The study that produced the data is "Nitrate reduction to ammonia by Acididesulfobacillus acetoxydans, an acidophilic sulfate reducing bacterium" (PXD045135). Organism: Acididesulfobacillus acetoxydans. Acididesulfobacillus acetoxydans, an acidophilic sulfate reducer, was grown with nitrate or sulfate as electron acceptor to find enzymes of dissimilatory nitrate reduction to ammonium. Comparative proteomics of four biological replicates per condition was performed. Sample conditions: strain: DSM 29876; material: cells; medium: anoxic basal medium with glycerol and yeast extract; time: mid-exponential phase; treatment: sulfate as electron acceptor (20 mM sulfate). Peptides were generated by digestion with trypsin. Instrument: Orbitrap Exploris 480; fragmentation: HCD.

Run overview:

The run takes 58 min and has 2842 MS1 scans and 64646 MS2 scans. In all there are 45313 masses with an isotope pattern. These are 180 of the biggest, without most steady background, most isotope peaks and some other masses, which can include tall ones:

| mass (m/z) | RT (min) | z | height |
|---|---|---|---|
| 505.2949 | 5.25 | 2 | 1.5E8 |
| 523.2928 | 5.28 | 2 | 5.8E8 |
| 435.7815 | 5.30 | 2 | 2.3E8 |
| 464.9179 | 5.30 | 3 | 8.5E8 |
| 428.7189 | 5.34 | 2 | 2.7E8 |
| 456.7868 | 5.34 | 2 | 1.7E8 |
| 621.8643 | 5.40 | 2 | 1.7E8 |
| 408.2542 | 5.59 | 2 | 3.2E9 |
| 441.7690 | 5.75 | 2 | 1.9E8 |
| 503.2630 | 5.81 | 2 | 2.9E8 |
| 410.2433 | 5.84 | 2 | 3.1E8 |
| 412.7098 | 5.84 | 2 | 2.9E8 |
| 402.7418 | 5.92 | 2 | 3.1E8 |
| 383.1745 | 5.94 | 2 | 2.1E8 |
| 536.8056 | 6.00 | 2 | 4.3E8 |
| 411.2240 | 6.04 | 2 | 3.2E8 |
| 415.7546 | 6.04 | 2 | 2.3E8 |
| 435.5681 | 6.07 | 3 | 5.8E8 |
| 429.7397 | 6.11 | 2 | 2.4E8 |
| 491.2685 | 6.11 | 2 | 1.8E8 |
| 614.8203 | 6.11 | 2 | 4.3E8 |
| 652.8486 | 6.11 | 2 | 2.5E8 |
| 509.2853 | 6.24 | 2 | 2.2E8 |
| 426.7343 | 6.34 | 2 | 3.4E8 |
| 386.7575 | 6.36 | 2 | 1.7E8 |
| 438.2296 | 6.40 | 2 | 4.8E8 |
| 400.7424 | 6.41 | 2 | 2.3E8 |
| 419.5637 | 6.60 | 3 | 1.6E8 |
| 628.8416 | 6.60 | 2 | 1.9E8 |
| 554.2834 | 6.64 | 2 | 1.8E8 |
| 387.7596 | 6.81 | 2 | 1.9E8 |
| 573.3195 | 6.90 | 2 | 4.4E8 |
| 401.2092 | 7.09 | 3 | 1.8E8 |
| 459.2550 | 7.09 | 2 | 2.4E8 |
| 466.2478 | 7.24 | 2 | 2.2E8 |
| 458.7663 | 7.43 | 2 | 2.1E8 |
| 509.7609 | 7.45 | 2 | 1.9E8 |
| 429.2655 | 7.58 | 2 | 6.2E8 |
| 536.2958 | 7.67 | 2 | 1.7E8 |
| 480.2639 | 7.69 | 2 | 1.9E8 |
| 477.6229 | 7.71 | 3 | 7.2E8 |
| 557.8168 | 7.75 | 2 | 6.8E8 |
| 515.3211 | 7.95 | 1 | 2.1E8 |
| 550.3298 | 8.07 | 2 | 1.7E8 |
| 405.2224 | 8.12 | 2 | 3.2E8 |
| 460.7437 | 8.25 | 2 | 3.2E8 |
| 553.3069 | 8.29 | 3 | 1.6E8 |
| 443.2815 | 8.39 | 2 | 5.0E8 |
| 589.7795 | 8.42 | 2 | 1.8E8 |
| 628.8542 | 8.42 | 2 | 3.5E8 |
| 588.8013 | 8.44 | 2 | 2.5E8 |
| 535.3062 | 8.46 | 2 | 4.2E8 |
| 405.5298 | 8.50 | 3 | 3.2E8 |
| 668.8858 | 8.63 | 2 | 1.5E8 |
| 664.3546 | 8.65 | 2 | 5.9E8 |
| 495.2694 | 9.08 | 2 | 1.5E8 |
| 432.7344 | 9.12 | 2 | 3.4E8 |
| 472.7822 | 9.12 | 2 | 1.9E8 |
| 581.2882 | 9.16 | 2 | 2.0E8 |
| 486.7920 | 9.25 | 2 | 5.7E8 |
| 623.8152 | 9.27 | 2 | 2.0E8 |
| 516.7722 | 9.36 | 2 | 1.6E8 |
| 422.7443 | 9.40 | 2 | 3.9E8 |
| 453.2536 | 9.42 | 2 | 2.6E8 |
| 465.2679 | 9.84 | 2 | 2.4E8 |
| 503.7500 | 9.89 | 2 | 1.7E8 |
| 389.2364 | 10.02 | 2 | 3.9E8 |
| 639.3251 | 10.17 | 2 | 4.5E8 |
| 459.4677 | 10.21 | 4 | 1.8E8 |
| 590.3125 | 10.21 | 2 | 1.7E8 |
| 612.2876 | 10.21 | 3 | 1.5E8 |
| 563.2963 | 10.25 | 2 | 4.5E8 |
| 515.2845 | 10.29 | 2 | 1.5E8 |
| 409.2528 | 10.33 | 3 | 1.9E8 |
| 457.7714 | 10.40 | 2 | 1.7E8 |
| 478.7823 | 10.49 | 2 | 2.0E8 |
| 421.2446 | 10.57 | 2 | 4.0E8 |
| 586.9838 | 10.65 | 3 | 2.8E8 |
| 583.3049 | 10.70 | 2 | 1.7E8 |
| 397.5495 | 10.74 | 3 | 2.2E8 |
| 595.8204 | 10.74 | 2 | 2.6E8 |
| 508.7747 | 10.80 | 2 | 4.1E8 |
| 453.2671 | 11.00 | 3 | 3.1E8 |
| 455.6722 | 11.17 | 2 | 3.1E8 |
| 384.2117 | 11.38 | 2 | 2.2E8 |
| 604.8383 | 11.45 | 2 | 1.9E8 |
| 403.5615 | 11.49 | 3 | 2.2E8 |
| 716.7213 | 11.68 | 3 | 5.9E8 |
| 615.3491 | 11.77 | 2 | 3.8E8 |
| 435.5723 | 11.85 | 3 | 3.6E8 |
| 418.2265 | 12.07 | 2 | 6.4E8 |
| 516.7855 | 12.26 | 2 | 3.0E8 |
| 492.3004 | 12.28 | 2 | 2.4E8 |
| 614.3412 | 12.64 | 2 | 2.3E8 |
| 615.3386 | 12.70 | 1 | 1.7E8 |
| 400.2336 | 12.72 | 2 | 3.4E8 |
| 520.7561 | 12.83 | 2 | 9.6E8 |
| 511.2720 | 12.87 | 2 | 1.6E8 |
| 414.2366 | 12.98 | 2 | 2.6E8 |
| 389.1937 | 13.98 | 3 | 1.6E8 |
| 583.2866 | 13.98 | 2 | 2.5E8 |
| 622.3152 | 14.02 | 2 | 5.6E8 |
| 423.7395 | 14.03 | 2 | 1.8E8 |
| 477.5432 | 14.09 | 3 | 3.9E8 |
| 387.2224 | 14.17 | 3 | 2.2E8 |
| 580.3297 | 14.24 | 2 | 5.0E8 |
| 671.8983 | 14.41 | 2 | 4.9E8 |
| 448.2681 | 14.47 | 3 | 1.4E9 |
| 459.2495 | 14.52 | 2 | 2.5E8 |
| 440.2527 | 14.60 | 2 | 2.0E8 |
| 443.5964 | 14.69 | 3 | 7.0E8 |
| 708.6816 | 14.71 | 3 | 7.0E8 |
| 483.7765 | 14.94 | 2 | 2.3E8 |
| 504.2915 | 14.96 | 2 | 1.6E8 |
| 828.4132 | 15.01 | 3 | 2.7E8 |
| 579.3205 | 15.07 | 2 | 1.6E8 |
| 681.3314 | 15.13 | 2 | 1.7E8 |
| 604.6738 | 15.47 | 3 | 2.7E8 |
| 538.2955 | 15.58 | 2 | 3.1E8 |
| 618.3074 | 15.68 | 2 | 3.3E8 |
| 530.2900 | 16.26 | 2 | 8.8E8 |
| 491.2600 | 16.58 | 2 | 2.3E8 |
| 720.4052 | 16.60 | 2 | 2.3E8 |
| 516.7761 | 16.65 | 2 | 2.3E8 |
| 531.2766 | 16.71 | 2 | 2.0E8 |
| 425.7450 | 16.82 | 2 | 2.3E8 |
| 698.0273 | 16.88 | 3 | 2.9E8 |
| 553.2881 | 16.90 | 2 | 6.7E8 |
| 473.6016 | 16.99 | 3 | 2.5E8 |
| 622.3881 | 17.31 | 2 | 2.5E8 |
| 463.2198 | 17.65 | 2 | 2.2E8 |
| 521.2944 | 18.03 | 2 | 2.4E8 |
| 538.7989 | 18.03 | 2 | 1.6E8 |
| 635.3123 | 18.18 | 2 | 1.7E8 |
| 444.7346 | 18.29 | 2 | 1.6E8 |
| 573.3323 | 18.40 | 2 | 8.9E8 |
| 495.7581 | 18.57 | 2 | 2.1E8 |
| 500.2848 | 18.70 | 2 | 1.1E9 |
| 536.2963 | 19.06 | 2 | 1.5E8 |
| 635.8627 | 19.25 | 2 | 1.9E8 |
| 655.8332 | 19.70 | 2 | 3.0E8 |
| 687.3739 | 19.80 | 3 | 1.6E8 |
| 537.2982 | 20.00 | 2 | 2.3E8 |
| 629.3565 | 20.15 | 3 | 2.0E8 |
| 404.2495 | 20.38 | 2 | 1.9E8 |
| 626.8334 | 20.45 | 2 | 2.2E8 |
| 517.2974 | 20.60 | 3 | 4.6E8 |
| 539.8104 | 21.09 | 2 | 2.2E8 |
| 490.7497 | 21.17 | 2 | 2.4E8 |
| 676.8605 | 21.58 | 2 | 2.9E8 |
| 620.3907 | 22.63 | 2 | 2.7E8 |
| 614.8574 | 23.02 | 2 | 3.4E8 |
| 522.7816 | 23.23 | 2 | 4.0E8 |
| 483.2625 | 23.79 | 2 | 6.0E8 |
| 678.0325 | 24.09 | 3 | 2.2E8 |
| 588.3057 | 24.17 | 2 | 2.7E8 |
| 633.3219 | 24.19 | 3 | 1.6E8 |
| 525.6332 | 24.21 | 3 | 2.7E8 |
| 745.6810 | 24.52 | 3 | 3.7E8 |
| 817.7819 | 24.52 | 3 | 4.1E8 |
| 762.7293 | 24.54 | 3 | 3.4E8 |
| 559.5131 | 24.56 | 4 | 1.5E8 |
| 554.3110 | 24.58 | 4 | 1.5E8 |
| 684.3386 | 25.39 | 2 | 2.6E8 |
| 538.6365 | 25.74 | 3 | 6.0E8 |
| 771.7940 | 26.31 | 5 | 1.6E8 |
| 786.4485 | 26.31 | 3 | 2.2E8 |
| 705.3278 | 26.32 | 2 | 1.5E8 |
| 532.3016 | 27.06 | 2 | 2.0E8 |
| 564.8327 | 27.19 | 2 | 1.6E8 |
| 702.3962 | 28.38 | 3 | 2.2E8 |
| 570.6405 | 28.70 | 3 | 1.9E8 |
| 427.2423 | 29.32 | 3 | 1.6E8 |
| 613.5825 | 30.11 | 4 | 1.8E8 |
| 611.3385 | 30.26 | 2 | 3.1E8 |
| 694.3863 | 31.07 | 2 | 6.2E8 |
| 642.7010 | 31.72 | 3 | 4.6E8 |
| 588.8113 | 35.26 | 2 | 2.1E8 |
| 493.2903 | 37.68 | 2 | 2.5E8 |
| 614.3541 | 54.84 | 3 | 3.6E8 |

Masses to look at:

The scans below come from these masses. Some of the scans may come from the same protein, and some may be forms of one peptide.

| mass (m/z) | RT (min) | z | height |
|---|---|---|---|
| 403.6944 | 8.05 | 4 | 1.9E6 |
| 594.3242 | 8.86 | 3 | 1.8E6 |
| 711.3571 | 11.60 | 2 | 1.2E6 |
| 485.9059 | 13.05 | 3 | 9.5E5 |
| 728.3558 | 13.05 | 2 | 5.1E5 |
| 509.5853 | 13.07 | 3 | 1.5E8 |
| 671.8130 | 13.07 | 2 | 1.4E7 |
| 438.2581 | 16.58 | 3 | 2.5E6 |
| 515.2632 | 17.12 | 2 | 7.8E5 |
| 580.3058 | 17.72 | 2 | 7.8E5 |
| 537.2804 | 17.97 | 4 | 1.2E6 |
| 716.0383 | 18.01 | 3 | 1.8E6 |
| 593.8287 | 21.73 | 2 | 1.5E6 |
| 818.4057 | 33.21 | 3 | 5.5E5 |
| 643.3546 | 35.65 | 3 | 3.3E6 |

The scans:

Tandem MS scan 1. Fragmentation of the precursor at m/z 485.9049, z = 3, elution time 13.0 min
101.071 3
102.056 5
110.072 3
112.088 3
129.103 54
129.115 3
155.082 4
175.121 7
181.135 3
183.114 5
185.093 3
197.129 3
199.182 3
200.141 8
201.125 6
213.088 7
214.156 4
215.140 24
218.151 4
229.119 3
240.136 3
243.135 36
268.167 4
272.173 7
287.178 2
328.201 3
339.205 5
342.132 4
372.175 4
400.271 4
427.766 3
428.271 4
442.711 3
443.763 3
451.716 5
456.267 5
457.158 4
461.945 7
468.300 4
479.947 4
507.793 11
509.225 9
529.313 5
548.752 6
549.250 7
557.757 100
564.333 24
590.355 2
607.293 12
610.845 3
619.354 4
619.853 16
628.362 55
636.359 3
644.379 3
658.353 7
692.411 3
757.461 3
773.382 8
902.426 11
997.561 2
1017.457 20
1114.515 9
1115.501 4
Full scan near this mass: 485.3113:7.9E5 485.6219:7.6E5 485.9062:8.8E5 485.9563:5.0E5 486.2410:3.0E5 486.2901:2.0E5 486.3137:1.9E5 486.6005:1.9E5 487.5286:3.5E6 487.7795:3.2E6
Hits:
- IEVPDEDEEKPR	99%
Source protein: CoB--CoM heterodisulfide reductase 1 iron-sulfur subunit A (DEACI_0457, A0A8S0W1S7)
Fragment matches:
102.06  immonium E
112.09  immonium R-17
129.12  immonium R
175.12  y1
185.09  int(PD-28)
197.13  int(VP)
201.13  int(EV-28)
213.09  int(PD)
215.14  a2
229.12  int(EV)
243.14  b2
272.17  y2
342.13  int(PDE)
372.18  y9^3+
400.27  y3
442.71  y7-18^2+
451.72  y7^2+
457.16  int(PDED)
509.23  y8^2+
529.31  y4
548.75  y9-18^2+
549.25  y9-17^2+
557.76  y9^2+
607.29  y10^2+
658.35  y5
773.38  y6
902.43  y7
1017.46  y8
1114.52  y9

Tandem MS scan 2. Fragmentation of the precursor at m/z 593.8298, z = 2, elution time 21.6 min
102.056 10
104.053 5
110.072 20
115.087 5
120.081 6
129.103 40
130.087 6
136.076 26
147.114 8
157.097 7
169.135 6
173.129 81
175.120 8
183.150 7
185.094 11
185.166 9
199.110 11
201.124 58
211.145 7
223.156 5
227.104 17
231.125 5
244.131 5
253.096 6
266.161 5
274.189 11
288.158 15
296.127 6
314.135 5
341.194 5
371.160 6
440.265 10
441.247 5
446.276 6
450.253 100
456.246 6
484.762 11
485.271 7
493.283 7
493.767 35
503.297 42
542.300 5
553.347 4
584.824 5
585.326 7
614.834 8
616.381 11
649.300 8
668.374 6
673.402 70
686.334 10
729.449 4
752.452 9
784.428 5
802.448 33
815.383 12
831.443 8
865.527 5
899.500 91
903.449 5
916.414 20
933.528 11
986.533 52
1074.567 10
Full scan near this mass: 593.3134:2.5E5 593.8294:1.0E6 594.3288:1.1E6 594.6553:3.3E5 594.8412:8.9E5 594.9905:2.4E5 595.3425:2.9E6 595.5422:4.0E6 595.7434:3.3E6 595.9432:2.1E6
Hits:
- SLSPEGIGTGLR	99%
Source protein: Phosphomethylpyrimidine synthase (thiC, A0A8S0Y2N4)
Fragment matches:
102.06  immonium E
157.10  int(SP-28)
173.13  a2
175.12  y1
185.09  int(SP)
199.11  int(PE-28)
201.12  b2
227.10  int(PE)
288.16  b3
296.13  int(SPE-18)
314.14  int(SPE)
371.16  int(SPEG)
441.25  y9-18^2+
446.28  y4
450.25  y9^2+
484.76  y10-18^2+
493.77  y10^2+
503.30  y5
584.82  parent-18^2+
616.38  y6
673.40  y7
802.45  y8
899.50  y9
986.53  y10
Further peaks fit a co-eluting peptide: KHIPIYLTEDMVGHK (3+), giving y1 147.11, b2 266.16, y3 341.19, y4 440.27, y6 686.33, b6 752.45

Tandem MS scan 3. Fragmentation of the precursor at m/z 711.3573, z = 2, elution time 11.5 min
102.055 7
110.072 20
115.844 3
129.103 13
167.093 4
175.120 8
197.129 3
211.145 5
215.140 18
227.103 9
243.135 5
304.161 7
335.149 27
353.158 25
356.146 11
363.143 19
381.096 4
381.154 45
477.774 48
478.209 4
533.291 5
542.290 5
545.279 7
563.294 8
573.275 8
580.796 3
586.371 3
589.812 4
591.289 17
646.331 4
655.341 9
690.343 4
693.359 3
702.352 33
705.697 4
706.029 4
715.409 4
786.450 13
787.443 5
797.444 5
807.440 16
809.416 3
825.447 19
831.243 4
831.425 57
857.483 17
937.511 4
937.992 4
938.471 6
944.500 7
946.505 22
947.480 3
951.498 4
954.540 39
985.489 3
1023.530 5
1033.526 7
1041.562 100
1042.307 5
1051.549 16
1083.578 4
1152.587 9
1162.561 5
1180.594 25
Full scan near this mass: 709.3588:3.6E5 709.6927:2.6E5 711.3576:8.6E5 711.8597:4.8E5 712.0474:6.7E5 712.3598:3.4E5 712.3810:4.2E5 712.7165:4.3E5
Hits:
- EGGHPIPLTSEER	99%
Source protein: 3-dehydroquinate dehydratase (aroD, A0A8S0WG52)
Fragment matches:
102.06  a1
110.07  immonium H
175.12  y1
197.13  int(LT-18)
211.15  int(PI)
215.14  int(LT)
304.16  y2
353.16  a4
363.14  b4-18
381.15  b4
478.21  b5
563.29  a6
573.28  b6-18
589.81  y10^2+
591.29  b6
702.35  parent-18^2+
831.43  y7
944.50  y8
1041.56  y9
Further peaks fit a co-eluting peptide: EITERPVPEEPAAERPVSK (3+), giving b2 243.14, y5 586.37, y6 715.41, y7 786.45, b7 825.45, y8 857.48, y9 954.54, b9 1051.55, y10 1083.58, b10 1180.59

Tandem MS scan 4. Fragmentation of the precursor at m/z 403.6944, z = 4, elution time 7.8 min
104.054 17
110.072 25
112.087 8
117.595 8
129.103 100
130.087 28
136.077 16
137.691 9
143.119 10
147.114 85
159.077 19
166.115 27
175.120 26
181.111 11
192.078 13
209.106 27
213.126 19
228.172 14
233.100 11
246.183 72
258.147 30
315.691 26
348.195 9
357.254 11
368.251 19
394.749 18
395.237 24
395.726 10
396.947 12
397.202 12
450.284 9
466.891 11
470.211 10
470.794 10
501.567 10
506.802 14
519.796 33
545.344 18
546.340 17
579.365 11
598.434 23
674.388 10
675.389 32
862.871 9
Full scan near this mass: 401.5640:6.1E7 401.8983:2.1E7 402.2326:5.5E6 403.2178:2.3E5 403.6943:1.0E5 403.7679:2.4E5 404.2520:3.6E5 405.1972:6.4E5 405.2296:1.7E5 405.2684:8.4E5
Hits: unassigned

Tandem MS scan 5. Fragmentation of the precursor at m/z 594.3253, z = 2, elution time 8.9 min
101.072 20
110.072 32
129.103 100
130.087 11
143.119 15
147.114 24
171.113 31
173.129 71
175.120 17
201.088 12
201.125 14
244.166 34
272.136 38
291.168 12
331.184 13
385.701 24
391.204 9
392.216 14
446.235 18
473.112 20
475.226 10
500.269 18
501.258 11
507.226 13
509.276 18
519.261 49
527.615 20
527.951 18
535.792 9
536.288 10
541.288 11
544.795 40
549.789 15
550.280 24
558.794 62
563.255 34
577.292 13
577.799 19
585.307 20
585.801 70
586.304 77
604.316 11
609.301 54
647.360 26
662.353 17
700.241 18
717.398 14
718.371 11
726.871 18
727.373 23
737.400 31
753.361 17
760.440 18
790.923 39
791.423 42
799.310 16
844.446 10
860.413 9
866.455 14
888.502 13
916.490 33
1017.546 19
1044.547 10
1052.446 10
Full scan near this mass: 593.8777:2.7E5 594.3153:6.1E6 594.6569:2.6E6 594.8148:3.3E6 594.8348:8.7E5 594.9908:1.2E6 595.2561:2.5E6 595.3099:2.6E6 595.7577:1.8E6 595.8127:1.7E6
Hits:
- VAEQLKPSGMK	90%
Source protein: N-acetylmuramoyl-L-alanine amidase (DEACI_0509, A0A8S0Y1S1)
Fragment matches:
101.07  immonium Q
129.10  y1-18
130.09  y1-17
143.12  a2
147.11  y1
171.11  b2
500.27  y9-18^2+
509.28  y9^2+
519.26  y5
535.79  y10-18^2+
536.29  y10-18^2+ isotope
544.80  y10^2+
647.36  y6
760.44  y7
888.50  y8
1017.55  y9
Further peaks fit a co-eluting peptide: TVKEKEETVKYAAER (3+), giving y1 175.12, b2 201.13, y4 446.24, y5 609.30, y6 737.40, b7 844.45

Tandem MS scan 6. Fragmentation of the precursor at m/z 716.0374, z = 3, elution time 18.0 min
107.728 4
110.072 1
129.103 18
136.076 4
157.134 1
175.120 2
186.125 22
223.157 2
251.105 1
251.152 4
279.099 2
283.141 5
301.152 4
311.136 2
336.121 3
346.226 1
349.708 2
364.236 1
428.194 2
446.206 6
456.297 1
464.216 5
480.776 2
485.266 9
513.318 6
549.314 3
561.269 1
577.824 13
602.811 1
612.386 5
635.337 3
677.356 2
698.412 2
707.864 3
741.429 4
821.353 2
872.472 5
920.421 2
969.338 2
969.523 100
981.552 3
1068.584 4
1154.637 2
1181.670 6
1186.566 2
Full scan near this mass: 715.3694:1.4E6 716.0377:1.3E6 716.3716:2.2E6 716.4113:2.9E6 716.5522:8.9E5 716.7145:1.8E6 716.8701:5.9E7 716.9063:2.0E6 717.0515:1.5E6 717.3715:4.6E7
Hits:
- VILTRDEDEDYVPGGVRGR	60%
- anything else	40%
Source protein: N-acetylmuramoyl-L-alanine amidase (DEACI_0509, A0A8S0Y1S1), if the peptide is right
Fragment matches:
136.08  immonium Y
175.12  y1
480.78  y9^2+
602.81  y11^2+
1186.57  b10
Further peaks fit a co-eluting peptide: YDGKPMEVGPLAR (2+), giving b2 279.10, b3 336.12, y4 456.30, b4 464.22, y5 513.32, b5 561.27, y6 612.39, y7 741.43, b7 821.35, y8 872.47, b8 920.42, y9 969.52, y11 1154.64

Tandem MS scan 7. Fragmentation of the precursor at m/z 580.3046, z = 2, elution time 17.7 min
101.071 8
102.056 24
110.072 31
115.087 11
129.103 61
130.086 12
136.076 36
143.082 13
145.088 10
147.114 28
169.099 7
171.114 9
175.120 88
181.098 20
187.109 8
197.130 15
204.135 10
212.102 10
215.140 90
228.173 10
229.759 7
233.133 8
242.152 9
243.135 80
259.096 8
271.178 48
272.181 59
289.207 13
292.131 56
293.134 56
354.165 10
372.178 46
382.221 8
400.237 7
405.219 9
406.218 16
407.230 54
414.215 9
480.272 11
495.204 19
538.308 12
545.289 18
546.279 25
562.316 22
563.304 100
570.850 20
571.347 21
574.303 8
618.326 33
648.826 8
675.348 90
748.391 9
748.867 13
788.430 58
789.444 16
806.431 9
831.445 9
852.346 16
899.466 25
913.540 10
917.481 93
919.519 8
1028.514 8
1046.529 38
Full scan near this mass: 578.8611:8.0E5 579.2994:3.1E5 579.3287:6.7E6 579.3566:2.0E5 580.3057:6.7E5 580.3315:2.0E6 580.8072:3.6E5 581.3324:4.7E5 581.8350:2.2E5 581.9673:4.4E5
Hits:
- LEELGPNPYK	99%
Source protein: CoB--CoM heterodisulfide reductase 1 iron-sulfur subunit A (DEACI_0457, A0A8S0W1S7)
Fragment matches:
102.06  immonium E
129.10  y1-18
130.09  y1-17
136.08  immonium Y
147.11  y1
171.11  int(LG)
212.10  int(PN)
215.14  a2
243.14  b2
354.17  b3-18
372.18  b3
407.23  y3
618.33  y5
675.35  y6
788.43  y7
899.47  y8-18
917.48  y8
1028.51  y9-18
1046.53  y9

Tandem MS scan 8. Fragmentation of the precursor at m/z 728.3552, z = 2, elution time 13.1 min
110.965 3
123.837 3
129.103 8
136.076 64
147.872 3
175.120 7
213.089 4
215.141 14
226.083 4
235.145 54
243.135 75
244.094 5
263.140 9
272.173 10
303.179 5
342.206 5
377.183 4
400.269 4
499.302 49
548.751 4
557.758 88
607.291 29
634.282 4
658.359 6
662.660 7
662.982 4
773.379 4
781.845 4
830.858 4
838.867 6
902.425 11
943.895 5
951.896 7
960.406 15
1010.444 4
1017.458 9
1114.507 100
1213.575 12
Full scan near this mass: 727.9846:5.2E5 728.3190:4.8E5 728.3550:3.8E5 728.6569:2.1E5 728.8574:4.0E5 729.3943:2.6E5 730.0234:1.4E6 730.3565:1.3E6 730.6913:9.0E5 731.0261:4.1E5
Same neutral mass as scan 1, at another charge and at about the same time. Shared peaks include scan 1's y3, y5, y6, y7, y8, y9, y9^2+ and y10^2+.
Hits:
- IEVPDEDEEKPR	99%
Source protein: CoB--CoM heterodisulfide reductase 1 iron-sulfur subunit A (DEACI_0457, A0A8S0W1S7)
Fragment matches:
175.12  y1
213.09  int(PD)
215.14  a2
243.14  b2
272.17  y2
342.21  b3
400.27  y3
548.75  y9-18^2+
557.76  y9^2+
607.29  y10^2+
658.36  y5
773.38  y6
902.43  y7
1017.46  y8
1114.51  y9
1213.58  y10

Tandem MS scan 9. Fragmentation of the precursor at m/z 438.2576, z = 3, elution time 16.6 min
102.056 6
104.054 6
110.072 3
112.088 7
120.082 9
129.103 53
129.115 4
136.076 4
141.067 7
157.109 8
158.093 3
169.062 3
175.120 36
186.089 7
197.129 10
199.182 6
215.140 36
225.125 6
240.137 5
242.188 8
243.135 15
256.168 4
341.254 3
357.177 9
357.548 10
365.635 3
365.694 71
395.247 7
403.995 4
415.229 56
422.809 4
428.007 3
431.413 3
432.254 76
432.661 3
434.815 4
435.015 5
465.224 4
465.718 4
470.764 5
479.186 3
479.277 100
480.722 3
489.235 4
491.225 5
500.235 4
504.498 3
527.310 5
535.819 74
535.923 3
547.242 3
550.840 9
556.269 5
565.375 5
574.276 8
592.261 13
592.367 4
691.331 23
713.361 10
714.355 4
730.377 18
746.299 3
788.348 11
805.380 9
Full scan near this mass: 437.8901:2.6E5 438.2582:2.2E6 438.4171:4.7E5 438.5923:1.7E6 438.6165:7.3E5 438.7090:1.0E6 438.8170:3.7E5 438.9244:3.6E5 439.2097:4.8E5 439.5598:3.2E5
Hits:
- ELIKVPGMNRR	99%
Source protein: N-acetylmuramoyl-L-alanine amidase (DEACI_0509, A0A8S0Y1S1)
Fragment matches:
102.06  a1
104.05  immonium M
112.09  immonium R-17
129.12  immonium R
157.11  y1-18
158.09  y1-17
175.12  y1
197.13  int(VP)
215.14  a2
225.13  b2-18
242.19  int(IK)
243.14  b2
341.25  int(IKV)
357.18  y6-17^2+
357.55  y9^3+
365.69  y6^2+
415.23  y7^2+
432.25  parent-18^3+
470.76  y8-17^2+
479.28  y8^2+
527.31  y9-17^2+
535.82  y9^2+
556.27  int(PGMNR)
565.38  b5-18
592.37  y10^2+
713.36  y6-17
730.38  y6

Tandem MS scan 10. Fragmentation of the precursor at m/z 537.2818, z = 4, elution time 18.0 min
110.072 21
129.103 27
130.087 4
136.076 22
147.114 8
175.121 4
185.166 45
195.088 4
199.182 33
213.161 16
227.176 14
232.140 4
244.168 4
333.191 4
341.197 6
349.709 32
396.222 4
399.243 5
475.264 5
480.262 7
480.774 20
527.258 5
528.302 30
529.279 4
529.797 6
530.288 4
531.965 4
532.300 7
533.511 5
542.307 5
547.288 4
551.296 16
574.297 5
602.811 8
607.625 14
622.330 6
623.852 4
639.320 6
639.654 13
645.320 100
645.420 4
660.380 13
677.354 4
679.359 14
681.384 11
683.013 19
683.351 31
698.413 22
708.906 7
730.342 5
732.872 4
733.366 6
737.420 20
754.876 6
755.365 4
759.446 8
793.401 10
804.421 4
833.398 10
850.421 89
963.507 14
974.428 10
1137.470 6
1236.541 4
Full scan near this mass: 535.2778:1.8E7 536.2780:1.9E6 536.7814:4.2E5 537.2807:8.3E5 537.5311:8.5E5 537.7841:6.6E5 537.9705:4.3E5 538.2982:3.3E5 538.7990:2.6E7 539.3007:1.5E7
Hits:
- VILTRDEDEDYVPGGVRGR	99%
Source protein: N-acetylmuramoyl-L-alanine amidase (DEACI_0509, A0A8S0Y1S1)
Fragment matches:
130.09  y3^3+
136.08  immonium Y
175.12  y1
185.17  a2
213.16  b2
232.14  y2
341.20  b6-17^2+
399.24  y8^2+
480.77  y9^2+
529.28  y10-18^2+
602.81  y11^2+
607.63  y16^3+
645.32  y17^3+
683.01  y18^3+
683.35  y18^3+ isotope
698.41  b6

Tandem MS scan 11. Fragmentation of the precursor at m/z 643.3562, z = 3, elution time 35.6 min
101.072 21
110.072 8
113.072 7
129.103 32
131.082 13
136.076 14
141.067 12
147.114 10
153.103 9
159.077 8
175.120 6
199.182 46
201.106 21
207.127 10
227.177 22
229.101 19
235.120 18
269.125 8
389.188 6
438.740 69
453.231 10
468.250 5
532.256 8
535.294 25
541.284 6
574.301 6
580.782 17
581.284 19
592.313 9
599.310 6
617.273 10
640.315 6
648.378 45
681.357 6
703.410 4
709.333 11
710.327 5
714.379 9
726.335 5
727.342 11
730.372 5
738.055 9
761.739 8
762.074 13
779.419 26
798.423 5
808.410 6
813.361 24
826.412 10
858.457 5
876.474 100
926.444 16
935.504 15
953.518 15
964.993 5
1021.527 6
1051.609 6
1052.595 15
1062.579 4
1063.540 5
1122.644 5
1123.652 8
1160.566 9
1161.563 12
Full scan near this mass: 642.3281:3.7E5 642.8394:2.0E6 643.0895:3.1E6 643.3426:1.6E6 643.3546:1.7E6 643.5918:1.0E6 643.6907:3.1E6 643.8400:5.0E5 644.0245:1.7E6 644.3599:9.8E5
Hits:
- IISFKNYSVPMIGSMIK	99%
Source protein: CoB--CoM heterodisulfide reductase 1 iron-sulfur subunit A (DEACI_0457, A0A8S0W1S7)
Fragment matches:
129.10  y1-18
136.08  immonium Y
147.11  y1
199.18  a2
201.11  int(PM-28)
227.18  b2
229.10  int(PM)
389.19  int(MIGS)
438.74  y8^2+
535.29  y5
648.38  y6
779.42  y7
826.41  b15-17^2+
858.46  y8-18
876.47  y8
935.50  b8-18
953.52  b8
1062.58  y10
Further peaks fit a co-eluting peptide: GTQAAVLVDRFHIPHISTGDMFR (4+), giving b2 159.08, y1 175.12, y3 453.23, y7 813.36, y8 926.44, y10 1160.57

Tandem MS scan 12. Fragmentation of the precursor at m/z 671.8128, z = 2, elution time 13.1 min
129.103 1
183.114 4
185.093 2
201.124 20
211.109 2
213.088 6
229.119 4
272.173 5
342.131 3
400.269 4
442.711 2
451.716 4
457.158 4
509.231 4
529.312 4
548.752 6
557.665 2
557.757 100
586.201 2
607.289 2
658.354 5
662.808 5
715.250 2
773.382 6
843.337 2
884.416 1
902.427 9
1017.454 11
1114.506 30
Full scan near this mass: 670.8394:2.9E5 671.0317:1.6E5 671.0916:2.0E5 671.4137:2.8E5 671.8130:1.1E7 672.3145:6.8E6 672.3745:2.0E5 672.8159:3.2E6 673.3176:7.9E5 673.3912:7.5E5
Compared with scan 1, this peptide measures about 113.08 Da lighter. The two peak together, so the shorter may have broken off the longer in the ion source. Shared peaks include that scan's y6, y7, y7^2+, y8, y8^2+, y9, y9^2+ and y10^2+.
Hits:
- EVPDEDEEKPR	99%
Source protein: CoB--CoM heterodisulfide reductase 1 iron-sulfur subunit A (DEACI_0457, A0A8S0W1S7)
Fragment matches:
185.09  int(PD-28)
201.12  a2
211.11  b2-18
213.09  int(PD)
229.12  b2
272.17  y2
342.13  int(PDE)
400.27  y3
442.71  y7-18^2+
451.72  y7^2+
457.16  int(PDED)
509.23  y8^2+
529.31  y4
548.75  y9-18^2+
557.76  y9^2+
586.20  int(PDEDE)
607.29  y10^2+
658.35  y5
662.81  parent-18^2+
773.38  y6
884.42  y7-18
902.43  y7
1017.45  y8
1114.51  y9

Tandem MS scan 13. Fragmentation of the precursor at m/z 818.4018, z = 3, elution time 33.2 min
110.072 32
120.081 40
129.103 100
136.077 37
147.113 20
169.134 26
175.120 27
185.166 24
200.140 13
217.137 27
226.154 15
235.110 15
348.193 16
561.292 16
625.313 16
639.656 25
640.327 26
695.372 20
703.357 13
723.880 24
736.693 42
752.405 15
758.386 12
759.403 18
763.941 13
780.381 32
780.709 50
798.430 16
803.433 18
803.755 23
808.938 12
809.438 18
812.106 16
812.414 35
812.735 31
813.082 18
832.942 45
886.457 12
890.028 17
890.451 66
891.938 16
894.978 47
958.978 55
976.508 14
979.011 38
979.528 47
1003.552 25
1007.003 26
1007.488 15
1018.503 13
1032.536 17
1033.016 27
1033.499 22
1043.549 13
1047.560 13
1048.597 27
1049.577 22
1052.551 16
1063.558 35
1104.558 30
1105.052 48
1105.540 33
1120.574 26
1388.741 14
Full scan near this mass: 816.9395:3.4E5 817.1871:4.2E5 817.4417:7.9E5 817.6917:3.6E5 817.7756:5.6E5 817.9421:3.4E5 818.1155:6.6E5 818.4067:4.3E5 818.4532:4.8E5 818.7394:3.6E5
Hits:
- LMGSFHDFAGTPAPERIMATFR as its M+1 isotope	90%
Source protein: 3-dehydroquinate dehydratase (aroD, A0A8S0WG52)
Fragment matches:
110.07  immonium H
120.08  immonium F
175.12  y1
217.14  a2
625.31  y5
695.37  y12^2+
723.88  y13^2+
736.69  y20^3+
759.40  y14^2+
780.38  y21^3+
780.71  y21^3+ isotope
832.94  y15^2+
890.45  y16^2+
958.98  y17^2+

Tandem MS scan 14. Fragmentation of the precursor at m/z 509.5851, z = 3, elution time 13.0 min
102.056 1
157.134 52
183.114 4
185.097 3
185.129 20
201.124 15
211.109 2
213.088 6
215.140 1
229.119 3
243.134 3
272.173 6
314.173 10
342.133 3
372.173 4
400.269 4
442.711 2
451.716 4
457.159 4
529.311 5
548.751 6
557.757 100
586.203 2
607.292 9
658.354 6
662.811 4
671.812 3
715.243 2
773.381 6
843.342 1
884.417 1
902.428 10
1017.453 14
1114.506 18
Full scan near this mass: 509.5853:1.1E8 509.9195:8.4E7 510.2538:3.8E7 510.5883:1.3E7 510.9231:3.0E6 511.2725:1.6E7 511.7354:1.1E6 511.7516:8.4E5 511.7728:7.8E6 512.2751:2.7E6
Against scan 8, this peptide measures about 71.04 Da heavier. The two peak together, so the shorter may have broken off the longer in the ion source. The peaks in common include that scan's y3, y5, y6, y7, y8, y9, y9^2+ and y10^2+. Shifted by that mass: that scan's b2 to 314.17 (b3 here).
Hits:
- AIEVPDEDEEKPR	99%
Source protein: CoB--CoM heterodisulfide reductase 1 iron-sulfur subunit A (DEACI_0457, A0A8S0W1S7)
Fragment matches:
102.06  immonium E
157.13  a2
185.13  b2
201.12  int(EV-28)
211.11  int(EV-18)
213.09  int(PD)
215.14  int(IE-28)
229.12  int(EV)
243.13  int(IE)
272.17  y2
314.17  b3
342.13  int(PDE)
400.27  y3
442.71  y7-18^2+
451.72  y7^2+
457.16  int(PDED)
529.31  y4
548.75  y9-18^2+
557.76  y9^2+
586.20  int(PDEDE)
607.29  y10^2+
658.35  y5
662.81  y11-18^2+
671.81  y11^2+
715.24  int(PDEDEE)
773.38  y6
884.42  y7-18
902.43  y7
1017.45  y8
1114.51  y9

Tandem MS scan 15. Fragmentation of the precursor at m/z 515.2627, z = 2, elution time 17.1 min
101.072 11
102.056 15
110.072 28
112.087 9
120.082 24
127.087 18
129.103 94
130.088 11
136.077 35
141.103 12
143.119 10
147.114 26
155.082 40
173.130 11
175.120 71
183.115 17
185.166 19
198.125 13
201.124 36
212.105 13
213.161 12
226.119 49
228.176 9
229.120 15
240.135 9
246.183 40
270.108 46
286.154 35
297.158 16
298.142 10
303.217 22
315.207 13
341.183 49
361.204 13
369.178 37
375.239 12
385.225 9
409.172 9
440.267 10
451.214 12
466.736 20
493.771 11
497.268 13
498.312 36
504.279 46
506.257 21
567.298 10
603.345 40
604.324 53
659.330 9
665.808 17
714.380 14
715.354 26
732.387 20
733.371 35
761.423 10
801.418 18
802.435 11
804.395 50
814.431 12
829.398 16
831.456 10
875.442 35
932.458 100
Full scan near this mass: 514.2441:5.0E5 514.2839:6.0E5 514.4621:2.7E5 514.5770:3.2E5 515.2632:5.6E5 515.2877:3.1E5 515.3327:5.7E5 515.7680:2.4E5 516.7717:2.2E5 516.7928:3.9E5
Hits:
- PGAAEWDRK	99%
Source protein: Phosphomethylpyrimidine synthase (thiC, A0A8S0Y2N4)
Fragment matches:
102.06  immonium E
112.09  immonium R-17
127.09  a2
129.10  y1-18
130.09  y1-17
147.11  y1
155.08  b2
198.13  a3
226.12  b3
297.16  b4
303.22  y2
466.74  y8^2+
506.26  parent-18^2+
604.32  y4
715.35  y5-18
733.37  y5
804.40  y6
875.44  y7
932.46  y8

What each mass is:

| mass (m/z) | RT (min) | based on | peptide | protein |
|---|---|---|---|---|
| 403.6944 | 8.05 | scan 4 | unknown | - |
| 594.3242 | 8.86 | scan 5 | VAEQLKPSGMK | N-acetylmuramoyl-L-alanine amidase (A0A8S0Y1S1) |
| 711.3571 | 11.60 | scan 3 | EGGHPIPLTSEER | aroD |
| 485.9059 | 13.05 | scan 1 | IEVPDEDEEKPR | CoB--CoM heterodisulfide reductase 1 iron-sulfur subunit A (A0A8S0W1S7) |
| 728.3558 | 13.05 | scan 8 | IEVPDEDEEKPR | CoB--CoM heterodisulfide reductase 1 iron-sulfur subunit A (A0A8S0W1S7) |
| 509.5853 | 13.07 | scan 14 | AIEVPDEDEEKPR | CoB--CoM heterodisulfide reductase 1 iron-sulfur subunit A (A0A8S0W1S7) |
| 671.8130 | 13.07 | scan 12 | EVPDEDEEKPR | CoB--CoM heterodisulfide reductase 1 iron-sulfur subunit A (A0A8S0W1S7) |
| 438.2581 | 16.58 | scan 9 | ELIKVPGMNRR | N-acetylmuramoyl-L-alanine amidase (A0A8S0Y1S1) |
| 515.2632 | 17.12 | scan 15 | PGAAEWDRK | thiC |
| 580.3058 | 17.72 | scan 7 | LEELGPNPYK | CoB--CoM heterodisulfide reductase 1 iron-sulfur subunit A (A0A8S0W1S7) |
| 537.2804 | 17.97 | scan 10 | VILTRDEDEDYVPGGVRGR | N-acetylmuramoyl-L-alanine amidase (A0A8S0Y1S1) |
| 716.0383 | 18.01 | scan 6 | VILTRDEDEDYVPGGVRGR (uncertain) | N-acetylmuramoyl-L-alanine amidase (A0A8S0Y1S1), if the peptide is right |
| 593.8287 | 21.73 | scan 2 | SLSPEGIGTGLR | thiC |
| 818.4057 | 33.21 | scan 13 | LMGSFHDFAGTPAPERIMATFR as its M+1 isotope | aroD |
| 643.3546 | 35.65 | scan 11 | IISFKNYSVPMIGSMIK | CoB--CoM heterodisulfide reductase 1 iron-sulfur subunit A (A0A8S0W1S7) |

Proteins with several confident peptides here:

- Scans 1, 7, 8, 11, 12 and 14: 5 peptides of CoB--CoM heterodisulfide reductase 1 iron-sulfur subunit A (DEACI_0457, A0A8S0W1S7). These scans cover residues 576-605 and 727-736 of its 738 residues.
- Scans 2 and 15: 2 peptides of Phosphomethylpyrimidine synthase (thiC, A0A8S0Y2N4). These scans cover residues 51-62 and 362-370 of its 434 residues.
- Scans 3 and 13: 2 peptides of 3-dehydroquinate dehydratase (aroD, A0A8S0WG52). These scans cover residues 93-105 and 146-167 of its 263 residues.
- Scans 5, 9 and 10: 3 peptides of N-acetylmuramoyl-L-alanine amidase (DEACI_0509, A0A8S0Y1S1). These scans cover residues 81-110 and 170-180 of its 238 residues. Scan 6 may belong here too.